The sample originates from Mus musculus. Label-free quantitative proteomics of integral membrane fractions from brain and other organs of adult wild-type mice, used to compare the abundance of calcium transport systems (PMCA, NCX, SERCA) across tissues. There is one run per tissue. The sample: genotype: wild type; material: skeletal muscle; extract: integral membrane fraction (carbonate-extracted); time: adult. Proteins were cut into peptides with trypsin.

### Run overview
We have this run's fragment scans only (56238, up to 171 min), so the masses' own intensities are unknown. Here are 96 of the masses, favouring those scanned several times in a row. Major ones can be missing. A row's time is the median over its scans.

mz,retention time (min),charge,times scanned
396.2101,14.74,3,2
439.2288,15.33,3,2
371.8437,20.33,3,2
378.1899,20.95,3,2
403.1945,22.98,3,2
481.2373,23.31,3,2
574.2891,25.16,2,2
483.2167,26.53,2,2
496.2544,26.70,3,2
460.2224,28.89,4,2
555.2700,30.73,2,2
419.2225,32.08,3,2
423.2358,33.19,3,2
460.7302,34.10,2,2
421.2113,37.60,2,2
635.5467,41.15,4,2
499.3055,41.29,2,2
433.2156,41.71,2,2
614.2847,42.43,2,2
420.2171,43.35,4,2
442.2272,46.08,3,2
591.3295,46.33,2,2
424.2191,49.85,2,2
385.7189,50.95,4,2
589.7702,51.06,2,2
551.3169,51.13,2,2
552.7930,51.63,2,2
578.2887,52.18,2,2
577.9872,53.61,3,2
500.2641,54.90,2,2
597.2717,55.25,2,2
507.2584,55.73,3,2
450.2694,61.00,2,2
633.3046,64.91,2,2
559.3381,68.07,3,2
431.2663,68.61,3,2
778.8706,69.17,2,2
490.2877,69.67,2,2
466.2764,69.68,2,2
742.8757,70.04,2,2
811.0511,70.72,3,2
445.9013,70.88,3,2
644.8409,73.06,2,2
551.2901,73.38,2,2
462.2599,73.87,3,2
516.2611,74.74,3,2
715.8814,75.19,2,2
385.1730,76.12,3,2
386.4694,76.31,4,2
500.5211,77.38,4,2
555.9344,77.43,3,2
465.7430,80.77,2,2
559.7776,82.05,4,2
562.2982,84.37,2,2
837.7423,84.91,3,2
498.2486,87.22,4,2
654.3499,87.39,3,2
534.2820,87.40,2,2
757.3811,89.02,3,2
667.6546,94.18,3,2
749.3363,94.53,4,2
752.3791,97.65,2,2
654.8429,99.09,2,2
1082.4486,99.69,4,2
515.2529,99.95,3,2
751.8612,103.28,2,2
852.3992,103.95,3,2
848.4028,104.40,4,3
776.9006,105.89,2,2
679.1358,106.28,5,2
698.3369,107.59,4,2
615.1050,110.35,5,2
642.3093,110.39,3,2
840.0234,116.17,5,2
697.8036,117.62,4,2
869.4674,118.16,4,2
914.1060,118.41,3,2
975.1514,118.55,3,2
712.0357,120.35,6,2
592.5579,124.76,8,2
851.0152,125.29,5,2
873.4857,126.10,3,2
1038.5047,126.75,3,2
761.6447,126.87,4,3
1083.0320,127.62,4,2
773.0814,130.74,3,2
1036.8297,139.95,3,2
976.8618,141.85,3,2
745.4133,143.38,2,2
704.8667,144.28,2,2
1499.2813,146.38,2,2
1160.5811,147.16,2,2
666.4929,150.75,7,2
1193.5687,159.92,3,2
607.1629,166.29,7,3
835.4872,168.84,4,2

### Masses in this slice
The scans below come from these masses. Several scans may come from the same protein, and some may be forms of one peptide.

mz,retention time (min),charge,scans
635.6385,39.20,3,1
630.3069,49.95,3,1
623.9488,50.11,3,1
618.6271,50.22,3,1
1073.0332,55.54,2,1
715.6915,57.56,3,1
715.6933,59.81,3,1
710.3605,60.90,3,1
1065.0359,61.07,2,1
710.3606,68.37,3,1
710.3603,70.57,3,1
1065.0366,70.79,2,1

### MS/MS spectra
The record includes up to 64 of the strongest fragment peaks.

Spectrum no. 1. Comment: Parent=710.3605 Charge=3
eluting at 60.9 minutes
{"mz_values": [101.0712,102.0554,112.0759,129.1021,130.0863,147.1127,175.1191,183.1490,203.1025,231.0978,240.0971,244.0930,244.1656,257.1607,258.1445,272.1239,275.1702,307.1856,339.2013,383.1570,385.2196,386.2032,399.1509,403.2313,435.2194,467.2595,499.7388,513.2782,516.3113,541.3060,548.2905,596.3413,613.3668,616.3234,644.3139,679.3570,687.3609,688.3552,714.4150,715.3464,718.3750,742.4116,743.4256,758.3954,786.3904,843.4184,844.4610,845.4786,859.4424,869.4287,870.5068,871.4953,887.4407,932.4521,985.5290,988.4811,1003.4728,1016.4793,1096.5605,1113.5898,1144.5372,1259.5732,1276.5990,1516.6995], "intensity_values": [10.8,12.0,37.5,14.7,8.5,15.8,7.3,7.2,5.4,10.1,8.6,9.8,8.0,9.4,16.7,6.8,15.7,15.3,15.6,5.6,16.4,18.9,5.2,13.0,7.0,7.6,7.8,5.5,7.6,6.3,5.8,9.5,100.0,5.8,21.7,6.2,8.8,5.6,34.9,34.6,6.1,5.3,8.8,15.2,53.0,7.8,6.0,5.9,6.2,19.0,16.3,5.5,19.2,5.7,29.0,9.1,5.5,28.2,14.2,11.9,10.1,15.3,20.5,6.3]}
Ions assigned: 147.11 is y1 | 275.17 is y2 | 403.23 is y3 | 516.31 is y4 | 613.37 is y5 | 307.19 is y5++ | 714.42 is y6 | 870.51 is y7 | 985.53 is y8 | 1113.59 is y9 | 385.22 is b3 | 513.28 is b4 | 644.31 is b5 | 715.35 is b6 | 786.39 is b7 | 887.44 is b8 | 1016.48 is b9 | 1144.54 is b10 | 1259.57 is b11 | 1516.70 is b13 | 129.10 is y1-H2O | 130.09 is y1-NH3 | 257.16 is y2-H2O | 258.14 is y2-NH3 | 386.20 is y3-NH3 | 596.34 is y5-NH3 | 1096.56 is y9-NH3 | 548.29 is y9-H2O++ | 869.43 is b8-H2O | 435.22 is b8-H2O++ | 499.74 is b9-H2O++ | 616.32 is a5 | 687.36 is a6 | 758.40 is a7 | 859.44 is a8 | 988.48 is a9 | 203.10 is int(TE-CO) | 231.10 is int(TE) | 244.09 is int(DQ) | 272.12 is int(DK[Formyl]) | 339.20 is int(PLQ) | 467.26 is int(PLQQ) | 101.07 is immonium Q | 102.06 is immonium E
Peptide: IRDQMAATEQDK[Formyl]TPLQQK (probable, 90%)

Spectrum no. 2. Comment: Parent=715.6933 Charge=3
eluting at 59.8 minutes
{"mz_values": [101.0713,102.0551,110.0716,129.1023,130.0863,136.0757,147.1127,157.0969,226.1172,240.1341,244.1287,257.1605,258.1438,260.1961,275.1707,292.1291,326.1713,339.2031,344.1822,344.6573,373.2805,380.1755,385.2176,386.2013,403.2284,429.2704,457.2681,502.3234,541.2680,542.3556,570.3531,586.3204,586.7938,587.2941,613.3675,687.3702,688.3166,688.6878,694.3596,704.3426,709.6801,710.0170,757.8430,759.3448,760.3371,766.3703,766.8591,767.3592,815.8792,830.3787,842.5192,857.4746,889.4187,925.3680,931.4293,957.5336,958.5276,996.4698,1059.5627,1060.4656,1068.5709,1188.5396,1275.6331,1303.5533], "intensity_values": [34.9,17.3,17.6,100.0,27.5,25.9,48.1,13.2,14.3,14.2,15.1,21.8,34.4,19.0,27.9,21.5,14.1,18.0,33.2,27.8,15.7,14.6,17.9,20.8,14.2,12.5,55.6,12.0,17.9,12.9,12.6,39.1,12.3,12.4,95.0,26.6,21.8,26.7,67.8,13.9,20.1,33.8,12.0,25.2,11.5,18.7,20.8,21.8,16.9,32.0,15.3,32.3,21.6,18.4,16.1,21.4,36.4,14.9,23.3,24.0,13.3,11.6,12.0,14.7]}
Relative to scan 1, the neutral mass is about 16.00 Da heavier. The peaks in common include scan 1's y1, y2, y3 and y5.
Ions assigned: 147.11 is y1 | 275.17 is y2 | 403.23 is y3 | 613.37 is y5 | 842.52 is y7 | 957.53 is y8 | 541.27 is b4 | 688.32 is b5 | 344.66 is b5++ | 759.34 is b6 | 380.18 is b6++ | 830.38 is b7 | 931.43 is b8 | 1060.47 is b9 | 1188.54 is b10 | 1303.55 is b11 | 766.86 is b13++ | 129.10 is y1-H2O | 130.09 is y1-NH3 | 257.16 is y2-H2O | 258.14 is y2-NH3 | 386.20 is y3-NH3 | 1068.57 is y9-NH3 | 996.47 is b9-CH4SO | 757.84 is b13-H2O++ | 385.22 is a3 | 694.36 is prec-CH4SO+++ | 709.68 is prec-H2O+++ | 710.02 is prec-NH3+++ | 244.13 is int(DK) | 339.20 is int(PLQ) | 101.07 is immonium Q | 102.06 is immonium E | 767.36 is b13++ isotope
Peptide: [Formyl]-IRDQM[Oxidation]AATEQDKTPLQQK (favoured, 80%)

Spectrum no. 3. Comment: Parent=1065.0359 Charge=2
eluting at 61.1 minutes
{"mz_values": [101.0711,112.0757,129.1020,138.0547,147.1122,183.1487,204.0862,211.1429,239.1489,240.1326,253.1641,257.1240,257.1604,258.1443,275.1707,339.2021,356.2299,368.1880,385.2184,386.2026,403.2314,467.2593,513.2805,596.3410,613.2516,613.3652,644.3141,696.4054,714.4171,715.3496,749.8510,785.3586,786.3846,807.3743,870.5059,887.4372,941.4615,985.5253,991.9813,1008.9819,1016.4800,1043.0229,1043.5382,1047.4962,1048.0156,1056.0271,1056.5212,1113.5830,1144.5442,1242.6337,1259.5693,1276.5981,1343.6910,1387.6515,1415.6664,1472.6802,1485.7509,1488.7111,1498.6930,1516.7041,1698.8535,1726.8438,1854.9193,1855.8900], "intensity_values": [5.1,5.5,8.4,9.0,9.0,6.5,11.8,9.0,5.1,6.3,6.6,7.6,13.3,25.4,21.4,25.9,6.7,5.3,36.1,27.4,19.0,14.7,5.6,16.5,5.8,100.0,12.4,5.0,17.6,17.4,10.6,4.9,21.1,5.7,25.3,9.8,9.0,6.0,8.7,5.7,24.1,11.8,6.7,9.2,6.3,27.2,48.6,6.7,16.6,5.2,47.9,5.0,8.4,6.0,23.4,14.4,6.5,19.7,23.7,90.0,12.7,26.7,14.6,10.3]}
The same neutral mass as scan 1, in a different charge state and at about the same time. Recurring here: scan 1's y1, y2, y3, y5, y6, y7, y8 and y9.
Ions assigned: 147.11 is y1 | 275.17 is y2 | 403.23 is y3 | 613.37 is y5 | 714.42 is y6 | 870.51 is y7 | 985.53 is y8 | 1113.58 is y9 | 1242.63 is y10 | 1343.69 is y11 | 1485.75 is y13 | 385.22 is b3 | 513.28 is b4 | 644.31 is b5 | 715.35 is b6 | 786.38 is b7 | 887.44 is b8 | 1016.48 is b9 | 1144.54 is b10 | 1259.57 is b11 | 1415.67 is b12 | 1516.70 is b13 | 807.37 is b14++ | 1726.84 is b15 | 1854.92 is b16 | 991.98 is b17++ | 129.10 is y1-H2O | 257.16 is y2-H2O | 258.14 is y2-NH3 | 386.20 is y3-NH3 | 596.34 is y5-NH3 | 696.41 is y6-H2O | 253.16 is b2-NH3 | 368.19 is b3-NH3 | 1498.69 is b13-H2O | 749.85 is b13-H2O++ | 1387.65 is a12 | 1488.71 is a13 | 1698.85 is a15 | 1056.03 is prec-H2O++ | 1056.52 is prec-NH3++ | 183.15 is int(PL-CO) | 211.14 is int(PL) | 257.12 is int(QQ) | 339.20 is int(PLQ) | 467.26 is int(PLQQ) | 101.07 is immonium Q
Peptide: IRDQMAATEQDK[Formyl]TPLQQK (probable, 90%)

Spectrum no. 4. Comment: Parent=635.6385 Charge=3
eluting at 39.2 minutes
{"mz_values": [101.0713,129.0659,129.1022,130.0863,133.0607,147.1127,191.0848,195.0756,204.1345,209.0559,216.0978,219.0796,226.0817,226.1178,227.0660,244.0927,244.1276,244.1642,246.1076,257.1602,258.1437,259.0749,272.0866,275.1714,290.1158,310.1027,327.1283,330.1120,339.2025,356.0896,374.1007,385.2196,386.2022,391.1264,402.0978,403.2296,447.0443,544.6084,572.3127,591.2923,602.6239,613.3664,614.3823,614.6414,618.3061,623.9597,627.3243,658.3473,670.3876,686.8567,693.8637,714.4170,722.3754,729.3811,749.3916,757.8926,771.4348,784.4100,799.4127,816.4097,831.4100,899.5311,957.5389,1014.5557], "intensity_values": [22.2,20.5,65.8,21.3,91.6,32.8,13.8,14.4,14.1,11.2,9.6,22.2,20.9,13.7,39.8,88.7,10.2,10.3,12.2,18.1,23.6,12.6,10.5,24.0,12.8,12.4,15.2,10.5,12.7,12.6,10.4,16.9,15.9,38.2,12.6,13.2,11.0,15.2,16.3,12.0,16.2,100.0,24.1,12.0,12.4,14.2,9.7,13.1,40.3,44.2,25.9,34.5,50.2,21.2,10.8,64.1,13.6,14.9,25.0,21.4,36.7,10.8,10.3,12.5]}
Compared with scan 3, this peptide measures about 224.16 Da lighter. Recurring here: scan 3's y1, y2, y3, y5 and y6.
Ions assigned: 147.11 is y1 | 275.17 is y2 | 403.23 is y3 | 613.37 is y5 | 714.42 is y6 | 899.53 is y7 | 1014.56 is y8 | 686.86 is y11++ | 722.38 is y12++ | 757.89 is y13++ | 831.41 is y14++ | 244.09 is b2 | 391.13 is b3 | 129.10 is y1-H2O | 130.09 is y1-NH3 | 257.16 is y2-H2O | 258.14 is y2-NH3 | 385.22 is y3-H2O | 386.20 is y3-NH3 | 627.32 is y10-H2O++ | 799.41 is y14-CH4SO++ | 226.08 is b2-H2O | 227.07 is b2-NH3 | 327.13 is b3-CH4SO | 374.10 is b3-NH3 | 216.10 is a2 | 191.08 is int(M[Oxidation]A-CO) | 219.08 is int(M[Oxidation]A) | 226.12 is int(AAT-H2O) | 244.13 is int(AAT) | 290.12 is int(M[Oxidation]AA) | 339.20 is int(PLQ) | 101.07 is immonium Q
Peptide: DQM[Oxidation]AATEQDK[Carbamidomethyl]TPLQQK (favoured, 65%)

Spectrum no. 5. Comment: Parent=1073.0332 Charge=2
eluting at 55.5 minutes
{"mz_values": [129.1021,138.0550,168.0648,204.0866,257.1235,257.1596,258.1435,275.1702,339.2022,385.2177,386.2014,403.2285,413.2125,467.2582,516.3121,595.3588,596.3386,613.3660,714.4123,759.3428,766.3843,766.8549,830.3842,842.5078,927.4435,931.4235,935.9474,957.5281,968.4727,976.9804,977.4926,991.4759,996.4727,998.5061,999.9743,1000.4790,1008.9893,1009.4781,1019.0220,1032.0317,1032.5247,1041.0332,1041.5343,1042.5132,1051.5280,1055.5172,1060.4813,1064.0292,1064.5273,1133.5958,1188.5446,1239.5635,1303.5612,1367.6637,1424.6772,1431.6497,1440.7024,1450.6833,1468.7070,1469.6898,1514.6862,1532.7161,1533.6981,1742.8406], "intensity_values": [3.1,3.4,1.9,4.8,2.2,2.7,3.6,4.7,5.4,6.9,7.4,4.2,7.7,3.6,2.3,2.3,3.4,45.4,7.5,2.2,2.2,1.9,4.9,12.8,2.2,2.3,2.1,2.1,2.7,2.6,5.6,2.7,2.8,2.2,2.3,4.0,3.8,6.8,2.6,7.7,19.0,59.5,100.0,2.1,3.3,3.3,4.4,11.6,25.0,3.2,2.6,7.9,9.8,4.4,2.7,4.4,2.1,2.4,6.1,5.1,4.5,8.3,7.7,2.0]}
Compared with scan 1, this peptide measures about 15.99 Da heavier. The peaks in common include that scan's y2, y3, y4, y5 and y6. Moved by the same mass: scan 1's b13 to 1532.72.
Ions assigned: 275.17 is y2 | 403.23 is y3 | 516.31 is y4 | 613.37 is y5 | 714.41 is y6 | 842.51 is y7 | 957.53 is y8 | 413.21 is b3 | 759.34 is b6 | 830.38 is b7 | 931.42 is b8 | 1060.48 is b9 | 1188.54 is b10 | 1303.56 is b11 | 1431.65 is b12 | 1532.72 is b13 | 766.85 is b13++ | 1742.84 is b15 | 935.95 is b16++ | 999.97 is b17++ | 129.10 is y1-H2O | 257.16 is y2-H2O | 258.14 is y2-NH3 | 386.20 is y3-NH3 | 596.34 is y5-NH3 | 766.38 is b7-CH4SO | 996.47 is b9-CH4SO | 1239.56 is b11-CH4SO | 1468.71 is b13-CH4SO | 1514.69 is b13-H2O | 927.44 is b16-NH3++ | 991.48 is b17-NH3++ | 385.22 is a3 | 1041.03 is prec-CH4SO++ | 1064.03 is prec-H2O++ | 1064.53 is prec-NH3++ | 257.12 is int(QQ) | 339.20 is int(PLQ) | 467.26 is int(PLQQ) | 1000.48 is b17++ isotope | 1041.53 is prec-CH4SO++ isotope
Peptide: [Formyl]-IRDQM[Oxidation]AATEQDKTPLQQK (favoured, 70%)

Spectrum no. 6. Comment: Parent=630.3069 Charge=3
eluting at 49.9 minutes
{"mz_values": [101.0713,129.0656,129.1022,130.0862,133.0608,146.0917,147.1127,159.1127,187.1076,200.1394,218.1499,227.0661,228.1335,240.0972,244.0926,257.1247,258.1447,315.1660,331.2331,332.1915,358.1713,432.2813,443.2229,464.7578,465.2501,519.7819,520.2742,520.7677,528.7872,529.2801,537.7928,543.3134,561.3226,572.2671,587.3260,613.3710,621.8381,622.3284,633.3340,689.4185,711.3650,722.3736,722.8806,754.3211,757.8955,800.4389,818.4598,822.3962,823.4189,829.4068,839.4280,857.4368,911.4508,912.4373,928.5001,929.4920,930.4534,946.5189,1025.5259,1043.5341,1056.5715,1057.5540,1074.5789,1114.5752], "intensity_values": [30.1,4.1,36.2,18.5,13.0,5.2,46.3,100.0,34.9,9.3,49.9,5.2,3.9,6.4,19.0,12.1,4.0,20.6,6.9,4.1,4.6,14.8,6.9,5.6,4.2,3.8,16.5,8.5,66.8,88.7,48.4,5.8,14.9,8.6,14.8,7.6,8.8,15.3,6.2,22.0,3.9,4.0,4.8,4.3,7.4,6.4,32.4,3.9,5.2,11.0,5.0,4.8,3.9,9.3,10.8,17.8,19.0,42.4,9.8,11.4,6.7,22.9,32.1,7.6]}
Ions assigned: 147.11 is y1 | 613.37 is y5 | 722.37 is y12++ | 757.90 is y13++ | 823.42 is y14++ | 244.09 is b2 | 129.10 is y1-H2O | 130.09 is y1-NH3 | 258.14 is y2-NH3 | 227.07 is b2-NH3 | 101.07 is immonium Q | 722.88 is y12++ isotope
Peptide: DQMAATEQDK[Carbamidomethyl]TPLQQK (outside chance, 25%)

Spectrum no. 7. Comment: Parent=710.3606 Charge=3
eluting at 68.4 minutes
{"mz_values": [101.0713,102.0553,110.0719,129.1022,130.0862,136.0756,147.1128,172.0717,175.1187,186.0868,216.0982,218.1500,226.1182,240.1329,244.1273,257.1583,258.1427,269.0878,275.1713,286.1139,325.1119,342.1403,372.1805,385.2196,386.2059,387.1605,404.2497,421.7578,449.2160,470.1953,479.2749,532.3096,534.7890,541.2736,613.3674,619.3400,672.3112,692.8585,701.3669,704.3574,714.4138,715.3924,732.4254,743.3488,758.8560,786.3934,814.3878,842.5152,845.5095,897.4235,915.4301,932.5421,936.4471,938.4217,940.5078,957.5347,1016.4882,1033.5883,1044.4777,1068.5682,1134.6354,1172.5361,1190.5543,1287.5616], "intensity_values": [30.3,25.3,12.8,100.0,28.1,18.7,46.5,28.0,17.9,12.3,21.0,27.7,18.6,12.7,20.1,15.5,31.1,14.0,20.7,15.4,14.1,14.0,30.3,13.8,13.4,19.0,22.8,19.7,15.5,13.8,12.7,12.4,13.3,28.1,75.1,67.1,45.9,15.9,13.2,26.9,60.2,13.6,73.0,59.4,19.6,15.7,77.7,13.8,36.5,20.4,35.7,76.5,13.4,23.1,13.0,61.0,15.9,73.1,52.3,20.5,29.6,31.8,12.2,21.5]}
Same precursor as scan 1, but 7 min later. A modification may sit on another residue here, which would move the fragments between the two sites. The peaks in common include scan 1's y1, y2, y5 and y6.
Ions assigned: 147.11 is y1 | 275.17 is y2 | 613.37 is y5 | 714.41 is y6 | 842.52 is y7 | 421.76 is y7++ | 957.53 is y8 | 479.27 is y8++ | 541.27 is b4 | 672.31 is b5 | 743.35 is b6 | 372.18 is b6++ | 814.39 is b7 | 915.43 is b8 | 1044.48 is b9 | 1172.54 is b10 | 1287.56 is b11 | 758.86 is b13++ | 129.10 is y1-H2O | 130.09 is y1-NH3 | 257.16 is y2-H2O | 258.14 is y2-NH3 | 386.21 is y3-NH3 | 940.51 is y8-NH3 | 1068.57 is y9-NH3 | 534.79 is y9-NH3++ | 786.39 is y14-NH3++ | 897.42 is b8-H2O | 449.22 is b8-H2O++ | 385.22 is a3 | 1016.49 is a9 | 704.36 is prec-H2O+++ | 244.13 is int(DK) | 101.07 is immonium Q | 102.06 is immonium E
Peptide: [Formyl]-IRDQMAATEQDKTPLQQK (favoured, 65%)

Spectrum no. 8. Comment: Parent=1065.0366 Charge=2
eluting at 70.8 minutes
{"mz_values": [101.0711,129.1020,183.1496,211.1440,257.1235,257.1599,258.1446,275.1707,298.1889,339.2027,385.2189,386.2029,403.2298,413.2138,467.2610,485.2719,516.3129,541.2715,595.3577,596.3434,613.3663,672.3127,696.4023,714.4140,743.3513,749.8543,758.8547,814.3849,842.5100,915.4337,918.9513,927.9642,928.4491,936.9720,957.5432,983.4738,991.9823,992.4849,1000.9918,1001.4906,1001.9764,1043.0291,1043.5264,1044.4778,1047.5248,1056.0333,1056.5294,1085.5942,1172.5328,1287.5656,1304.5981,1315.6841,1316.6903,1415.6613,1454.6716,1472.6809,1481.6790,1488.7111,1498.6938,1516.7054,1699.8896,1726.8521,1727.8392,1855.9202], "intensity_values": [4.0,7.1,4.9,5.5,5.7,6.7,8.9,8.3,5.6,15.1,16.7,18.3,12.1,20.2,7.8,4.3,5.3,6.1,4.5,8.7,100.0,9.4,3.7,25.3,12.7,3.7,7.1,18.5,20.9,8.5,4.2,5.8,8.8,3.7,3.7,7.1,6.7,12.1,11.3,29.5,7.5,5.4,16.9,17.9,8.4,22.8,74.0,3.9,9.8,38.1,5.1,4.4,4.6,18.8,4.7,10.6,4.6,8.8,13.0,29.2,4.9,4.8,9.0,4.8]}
Same neutral mass as scan 1, at another charge, but 10 min later. A modification may sit on another residue here, which would move the fragments between the two sites. The peaks in common include scan 1's b13, y2, y3, y4, y5 and y6.
Ions assigned: 275.17 is y2 | 403.23 is y3 | 516.31 is y4 | 613.37 is y5 | 714.41 is y6 | 842.51 is y7 | 957.54 is y8 | 1085.59 is y9 | 1315.68 is y11 | 298.19 is b2 | 413.21 is b3 | 541.27 is b4 | 672.31 is b5 | 743.35 is b6 | 814.38 is b7 | 915.43 is b8 | 1044.48 is b9 | 1172.53 is b10 | 1287.57 is b11 | 1415.66 is b12 | 1516.71 is b13 | 758.85 is b13++ | 1726.85 is b15 | 991.98 is b17++ | 129.10 is y1-H2O | 257.16 is y2-H2O | 258.14 is y2-NH3 | 386.20 is y3-NH3 | 596.34 is y5-NH3 | 696.40 is y6-H2O | 1498.69 is b13-H2O | 749.85 is b13-H2O++ | 918.95 is b16-H2O++ | 983.47 is b17-NH3++ | 385.22 is a3 | 1488.71 is a13 | 1056.03 is prec-H2O++ | 1056.53 is prec-NH3++ | 183.15 is int(PL-CO) | 211.14 is int(PL) | 257.12 is int(QQ) | 339.20 is int(PLQ) | 467.26 is int(PLQQ) | 101.07 is immonium Q | 992.48 is b17++ isotope | 1316.69 is y11 isotope
Peptide: [Formyl]-IRDQMAATEQDKTPLQQK (favoured, 80%)

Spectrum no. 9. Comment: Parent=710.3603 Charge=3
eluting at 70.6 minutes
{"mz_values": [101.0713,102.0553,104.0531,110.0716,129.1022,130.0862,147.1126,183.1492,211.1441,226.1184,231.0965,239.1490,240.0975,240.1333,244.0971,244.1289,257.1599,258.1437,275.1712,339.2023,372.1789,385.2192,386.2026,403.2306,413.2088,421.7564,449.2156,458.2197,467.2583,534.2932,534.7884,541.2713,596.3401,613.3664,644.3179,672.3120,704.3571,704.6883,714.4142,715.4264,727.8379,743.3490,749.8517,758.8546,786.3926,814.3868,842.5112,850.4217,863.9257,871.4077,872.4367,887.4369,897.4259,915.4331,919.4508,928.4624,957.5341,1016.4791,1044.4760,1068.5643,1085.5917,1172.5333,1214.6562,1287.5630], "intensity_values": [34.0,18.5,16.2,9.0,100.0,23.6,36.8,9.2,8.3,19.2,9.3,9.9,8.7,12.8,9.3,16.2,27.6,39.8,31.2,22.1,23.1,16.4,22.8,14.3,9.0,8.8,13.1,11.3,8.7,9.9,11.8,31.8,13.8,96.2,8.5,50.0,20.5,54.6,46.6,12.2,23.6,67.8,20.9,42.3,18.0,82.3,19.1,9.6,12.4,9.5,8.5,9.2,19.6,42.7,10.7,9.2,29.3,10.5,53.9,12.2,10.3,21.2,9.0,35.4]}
The same precursor as scan 1, but 10 min later. A modification may sit on another residue here, which would move the fragments between the two sites. Shared peaks include that scan's y1, y2, y3, y5 and y6.
Ions assigned: 147.11 is y1 | 275.17 is y2 | 403.23 is y3 | 613.37 is y5 | 714.41 is y6 | 842.51 is y7 | 421.76 is y7++ | 957.53 is y8 | 1085.59 is y9 | 413.21 is b3 | 541.27 is b4 | 672.31 is b5 | 743.35 is b6 | 372.18 is b6++ | 814.39 is b7 | 915.43 is b8 | 458.22 is b8++ | 1044.48 is b9 | 1172.53 is b10 | 1287.56 is b11 | 758.85 is b13++ | 863.93 is b15++ | 129.10 is y1-H2O | 130.09 is y1-NH3 | 257.16 is y2-H2O | 258.14 is y2-NH3 | 386.20 is y3-NH3 | 596.34 is y5-NH3 | 1068.56 is y9-NH3 | 534.29 is y9-H2O++ | 534.79 is y9-NH3++ | 786.39 is y14-NH3++ | 850.42 is y15-NH3++ | 897.43 is b8-H2O | 449.22 is b8-H2O++ | 749.85 is b13-H2O++ | 385.22 is a3 | 644.32 is a5 | 887.44 is a8 | 1016.48 is a9 | 704.36 is prec-H2O+++ | 704.69 is prec-NH3+++ | 183.15 is int(PL-CO) | 211.14 is int(PL) | 231.10 is int(TE) | 244.13 is int(DK) | 339.20 is int(PLQ) | 467.26 is int(PLQQ) | 101.07 is immonium Q | 102.06 is immonium E | 104.05 is immonium M
Peptide: [Formyl]-IRDQMAATEQDKTPLQQK (probable, 85%)

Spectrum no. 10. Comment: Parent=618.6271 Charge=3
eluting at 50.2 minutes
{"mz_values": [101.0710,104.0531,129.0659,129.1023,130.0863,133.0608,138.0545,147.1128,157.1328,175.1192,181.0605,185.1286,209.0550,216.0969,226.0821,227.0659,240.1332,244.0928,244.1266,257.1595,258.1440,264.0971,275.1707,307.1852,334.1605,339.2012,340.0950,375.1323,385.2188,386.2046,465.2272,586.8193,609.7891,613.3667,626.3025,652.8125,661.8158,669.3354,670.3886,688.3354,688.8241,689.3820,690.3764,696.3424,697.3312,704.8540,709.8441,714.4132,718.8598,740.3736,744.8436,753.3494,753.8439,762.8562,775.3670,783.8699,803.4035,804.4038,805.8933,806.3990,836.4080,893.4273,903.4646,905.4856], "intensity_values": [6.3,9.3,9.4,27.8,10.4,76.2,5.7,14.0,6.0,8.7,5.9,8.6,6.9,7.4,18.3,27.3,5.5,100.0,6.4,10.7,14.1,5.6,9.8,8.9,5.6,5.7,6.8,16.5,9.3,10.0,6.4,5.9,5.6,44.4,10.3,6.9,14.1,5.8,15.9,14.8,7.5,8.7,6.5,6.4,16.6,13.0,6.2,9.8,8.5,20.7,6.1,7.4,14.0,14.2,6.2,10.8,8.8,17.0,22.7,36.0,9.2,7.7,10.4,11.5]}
Against scan 3, this peptide measures about 275.20 Da lighter. The peaks in common include scan 3's y1, y2, y5 and y6.
Ions assigned: 147.11 is y1 | 275.17 is y2 | 613.37 is y5 | 307.19 is y5++ | 714.41 is y6 | 669.34 is y11++ | 704.85 is y12++ | 740.37 is y13++ | 805.89 is y14++ | 244.09 is b2 | 375.13 is b3 | 129.10 is y1-H2O | 130.09 is y1-NH3 | 257.16 is y2-H2O | 258.14 is y2-NH3 | 385.22 is y3-H2O | 386.20 is y3-NH3 | 696.34 is y12-NH3++ | 226.08 is b2-H2O | 227.07 is b2-NH3 | 216.10 is a2 | 244.13 is int(DK) | 339.20 is int(PLQ) | 101.07 is immonium Q | 104.05 is immonium M | 806.40 is y14++ isotope
Peptide: DQMAATEQDKTPLQQK + a sodium ion in place of a proton (+21.982 Da) (site open) (probable, 90%)

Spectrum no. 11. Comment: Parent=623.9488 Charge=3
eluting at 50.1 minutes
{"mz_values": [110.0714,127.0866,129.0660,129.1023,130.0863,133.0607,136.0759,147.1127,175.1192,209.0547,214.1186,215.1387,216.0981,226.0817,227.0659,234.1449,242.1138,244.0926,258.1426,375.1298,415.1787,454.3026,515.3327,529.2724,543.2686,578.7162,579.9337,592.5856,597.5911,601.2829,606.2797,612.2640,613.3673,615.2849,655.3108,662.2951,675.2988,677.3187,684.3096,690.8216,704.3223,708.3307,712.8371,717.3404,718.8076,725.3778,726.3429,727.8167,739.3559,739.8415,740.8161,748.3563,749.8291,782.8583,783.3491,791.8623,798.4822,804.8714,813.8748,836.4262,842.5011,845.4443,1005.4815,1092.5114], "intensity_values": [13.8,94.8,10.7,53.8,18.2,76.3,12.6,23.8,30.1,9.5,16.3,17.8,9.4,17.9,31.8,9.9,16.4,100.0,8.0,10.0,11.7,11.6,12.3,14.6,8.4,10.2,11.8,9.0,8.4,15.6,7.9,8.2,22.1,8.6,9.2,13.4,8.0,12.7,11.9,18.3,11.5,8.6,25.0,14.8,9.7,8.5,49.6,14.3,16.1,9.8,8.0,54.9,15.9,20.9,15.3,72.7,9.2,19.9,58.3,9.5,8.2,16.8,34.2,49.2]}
Relative to scan 10, the neutral mass is about 15.97 Da heavier. Recurring here: scan 10's b2, b3, y1 and y5. Shifted by that mass, divided by the ion's charge: scan 10's y11++ to 677.32, y12++ to 712.84, y13++ to 748.36, y14++ to 813.87.
Ions assigned: 147.11 is y1 | 613.37 is y5 | 842.50 is y7 | 677.32 is y11++ | 712.84 is y12++ | 748.36 is y13++ | 813.87 is y14++ | 244.09 is b2 | 375.13 is b3 | 578.72 is b10++ | 129.10 is y1-H2O | 130.09 is y1-NH3 | 258.14 is y2-NH3 | 704.32 is y12-NH3++ | 739.36 is y13-H2O++ | 739.84 is y13-NH3++ | 804.87 is y14-H2O++ | 226.08 is b2-H2O | 227.07 is b2-NH3 | 216.10 is a2
Peptide: DQMAATEQDKTPLQQK with a calcium ion in place of two protons (+37.947 Da); the site is not settled (probable, 90%)

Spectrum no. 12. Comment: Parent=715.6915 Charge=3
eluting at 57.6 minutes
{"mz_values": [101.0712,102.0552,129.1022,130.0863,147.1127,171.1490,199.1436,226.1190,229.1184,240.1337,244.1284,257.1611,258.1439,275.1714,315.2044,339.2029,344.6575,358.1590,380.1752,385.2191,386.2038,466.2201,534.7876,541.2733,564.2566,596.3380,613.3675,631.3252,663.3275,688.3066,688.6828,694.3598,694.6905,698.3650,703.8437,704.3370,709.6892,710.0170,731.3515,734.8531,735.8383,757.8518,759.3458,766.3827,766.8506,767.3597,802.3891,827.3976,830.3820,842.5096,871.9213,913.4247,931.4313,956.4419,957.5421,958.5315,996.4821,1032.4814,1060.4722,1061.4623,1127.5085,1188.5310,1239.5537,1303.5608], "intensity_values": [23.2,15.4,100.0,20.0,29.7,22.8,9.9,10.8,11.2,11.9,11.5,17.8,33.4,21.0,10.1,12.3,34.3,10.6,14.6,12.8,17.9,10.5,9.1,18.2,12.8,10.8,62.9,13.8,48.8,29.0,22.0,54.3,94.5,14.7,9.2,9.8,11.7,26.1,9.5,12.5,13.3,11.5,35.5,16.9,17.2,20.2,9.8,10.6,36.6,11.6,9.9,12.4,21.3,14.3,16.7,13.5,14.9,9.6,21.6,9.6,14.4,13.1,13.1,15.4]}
Relative to scan 1, this peptide measures about 15.99 Da heavier. Recurring here: scan 1's y1, y2 and y5.
Ions assigned: 147.11 is y1 | 275.17 is y2 | 613.37 is y5 | 842.51 is y7 | 957.54 is y8 | 541.27 is b4 | 688.31 is b5 | 344.66 is b5++ | 759.35 is b6 | 380.18 is b6++ | 830.38 is b7 | 931.43 is b8 | 466.22 is b8++ | 1060.47 is b9 | 1188.53 is b10 | 1303.56 is b11 | 766.85 is b13++ | 871.92 is b15++ | 129.10 is y1-H2O | 130.09 is y1-NH3 | 257.16 is y2-H2O | 258.14 is y2-NH3 | 386.20 is y3-NH3 | 596.34 is y5-NH3 | 534.79 is y9-NH3++ | 766.38 is b7-CH4SO | 913.42 is b8-H2O | 1239.55 is b11-CH4SO | 757.85 is b13-H2O++ | 385.22 is a3 | 731.35 is a6 | 802.39 is a7 | 1032.48 is a9 | 694.36 is prec-CH4SO+++ | 709.69 is prec-H2O+++ | 710.02 is prec-NH3+++ | 244.13 is int(DK) | 339.20 is int(PLQ) | 101.07 is immonium Q | 102.06 is immonium E | 694.69 is prec-CH4SO+++ isotope
Peptide: [Formyl]-IRDQM[Oxidation]AATEQDKTPLQQK (probable, 85%)

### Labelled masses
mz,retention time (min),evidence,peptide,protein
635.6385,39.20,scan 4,DQM[Oxidation]AATEQDK[Carbamidomethyl]TPLQQK (uncertain),"Atp2a1, if the peptide is right"
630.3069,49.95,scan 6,DQMAATEQDK[Carbamidomethyl]TPLQQK (only a guess),"Atp2a1, if the peptide is right"
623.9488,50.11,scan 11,DQMAATEQDKTPLQQK with a calcium ion in place of two protons (+37.947 Da); the site is not settled,Atp2a1
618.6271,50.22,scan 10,"DQMAATEQDKTPLQQK, carrying a sodium ion in place of a proton (+21.982 Da) at an undetermined site",Atp2a1
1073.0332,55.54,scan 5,[Formyl]-IRDQM[Oxidation]AATEQDKTPLQQK (uncertain),"Atp2a1, if the peptide is right"
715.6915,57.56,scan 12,[Formyl]-IRDQM[Oxidation]AATEQDKTPLQQK,Atp2a1
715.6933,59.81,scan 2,[Formyl]-IRDQM[Oxidation]AATEQDKTPLQQK (uncertain),"Atp2a1, if the peptide is right"
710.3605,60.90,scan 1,IRDQMAATEQDK[Formyl]TPLQQK,Atp2a1
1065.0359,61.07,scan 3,IRDQMAATEQDK[Formyl]TPLQQK,Atp2a1
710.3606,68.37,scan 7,[Formyl]-IRDQMAATEQDKTPLQQK (uncertain),"Atp2a1, if the peptide is right"
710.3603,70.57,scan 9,[Formyl]-IRDQMAATEQDKTPLQQK,Atp2a1
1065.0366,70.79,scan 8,[Formyl]-IRDQMAATEQDKTPLQQK (uncertain),"Atp2a1, if the peptide is right"

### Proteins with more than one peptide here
- Scans 1, 3, 9, 10, 11 and 12: 2 peptides of Sarcoplasmic/endoplasmic reticulum calcium ATPase 1 (Atp2a1, Q8R429). These scans cover residues 235-252 of its 994 residues. Scans 2, 4, 5, 6, 7 and 8 may belong here too.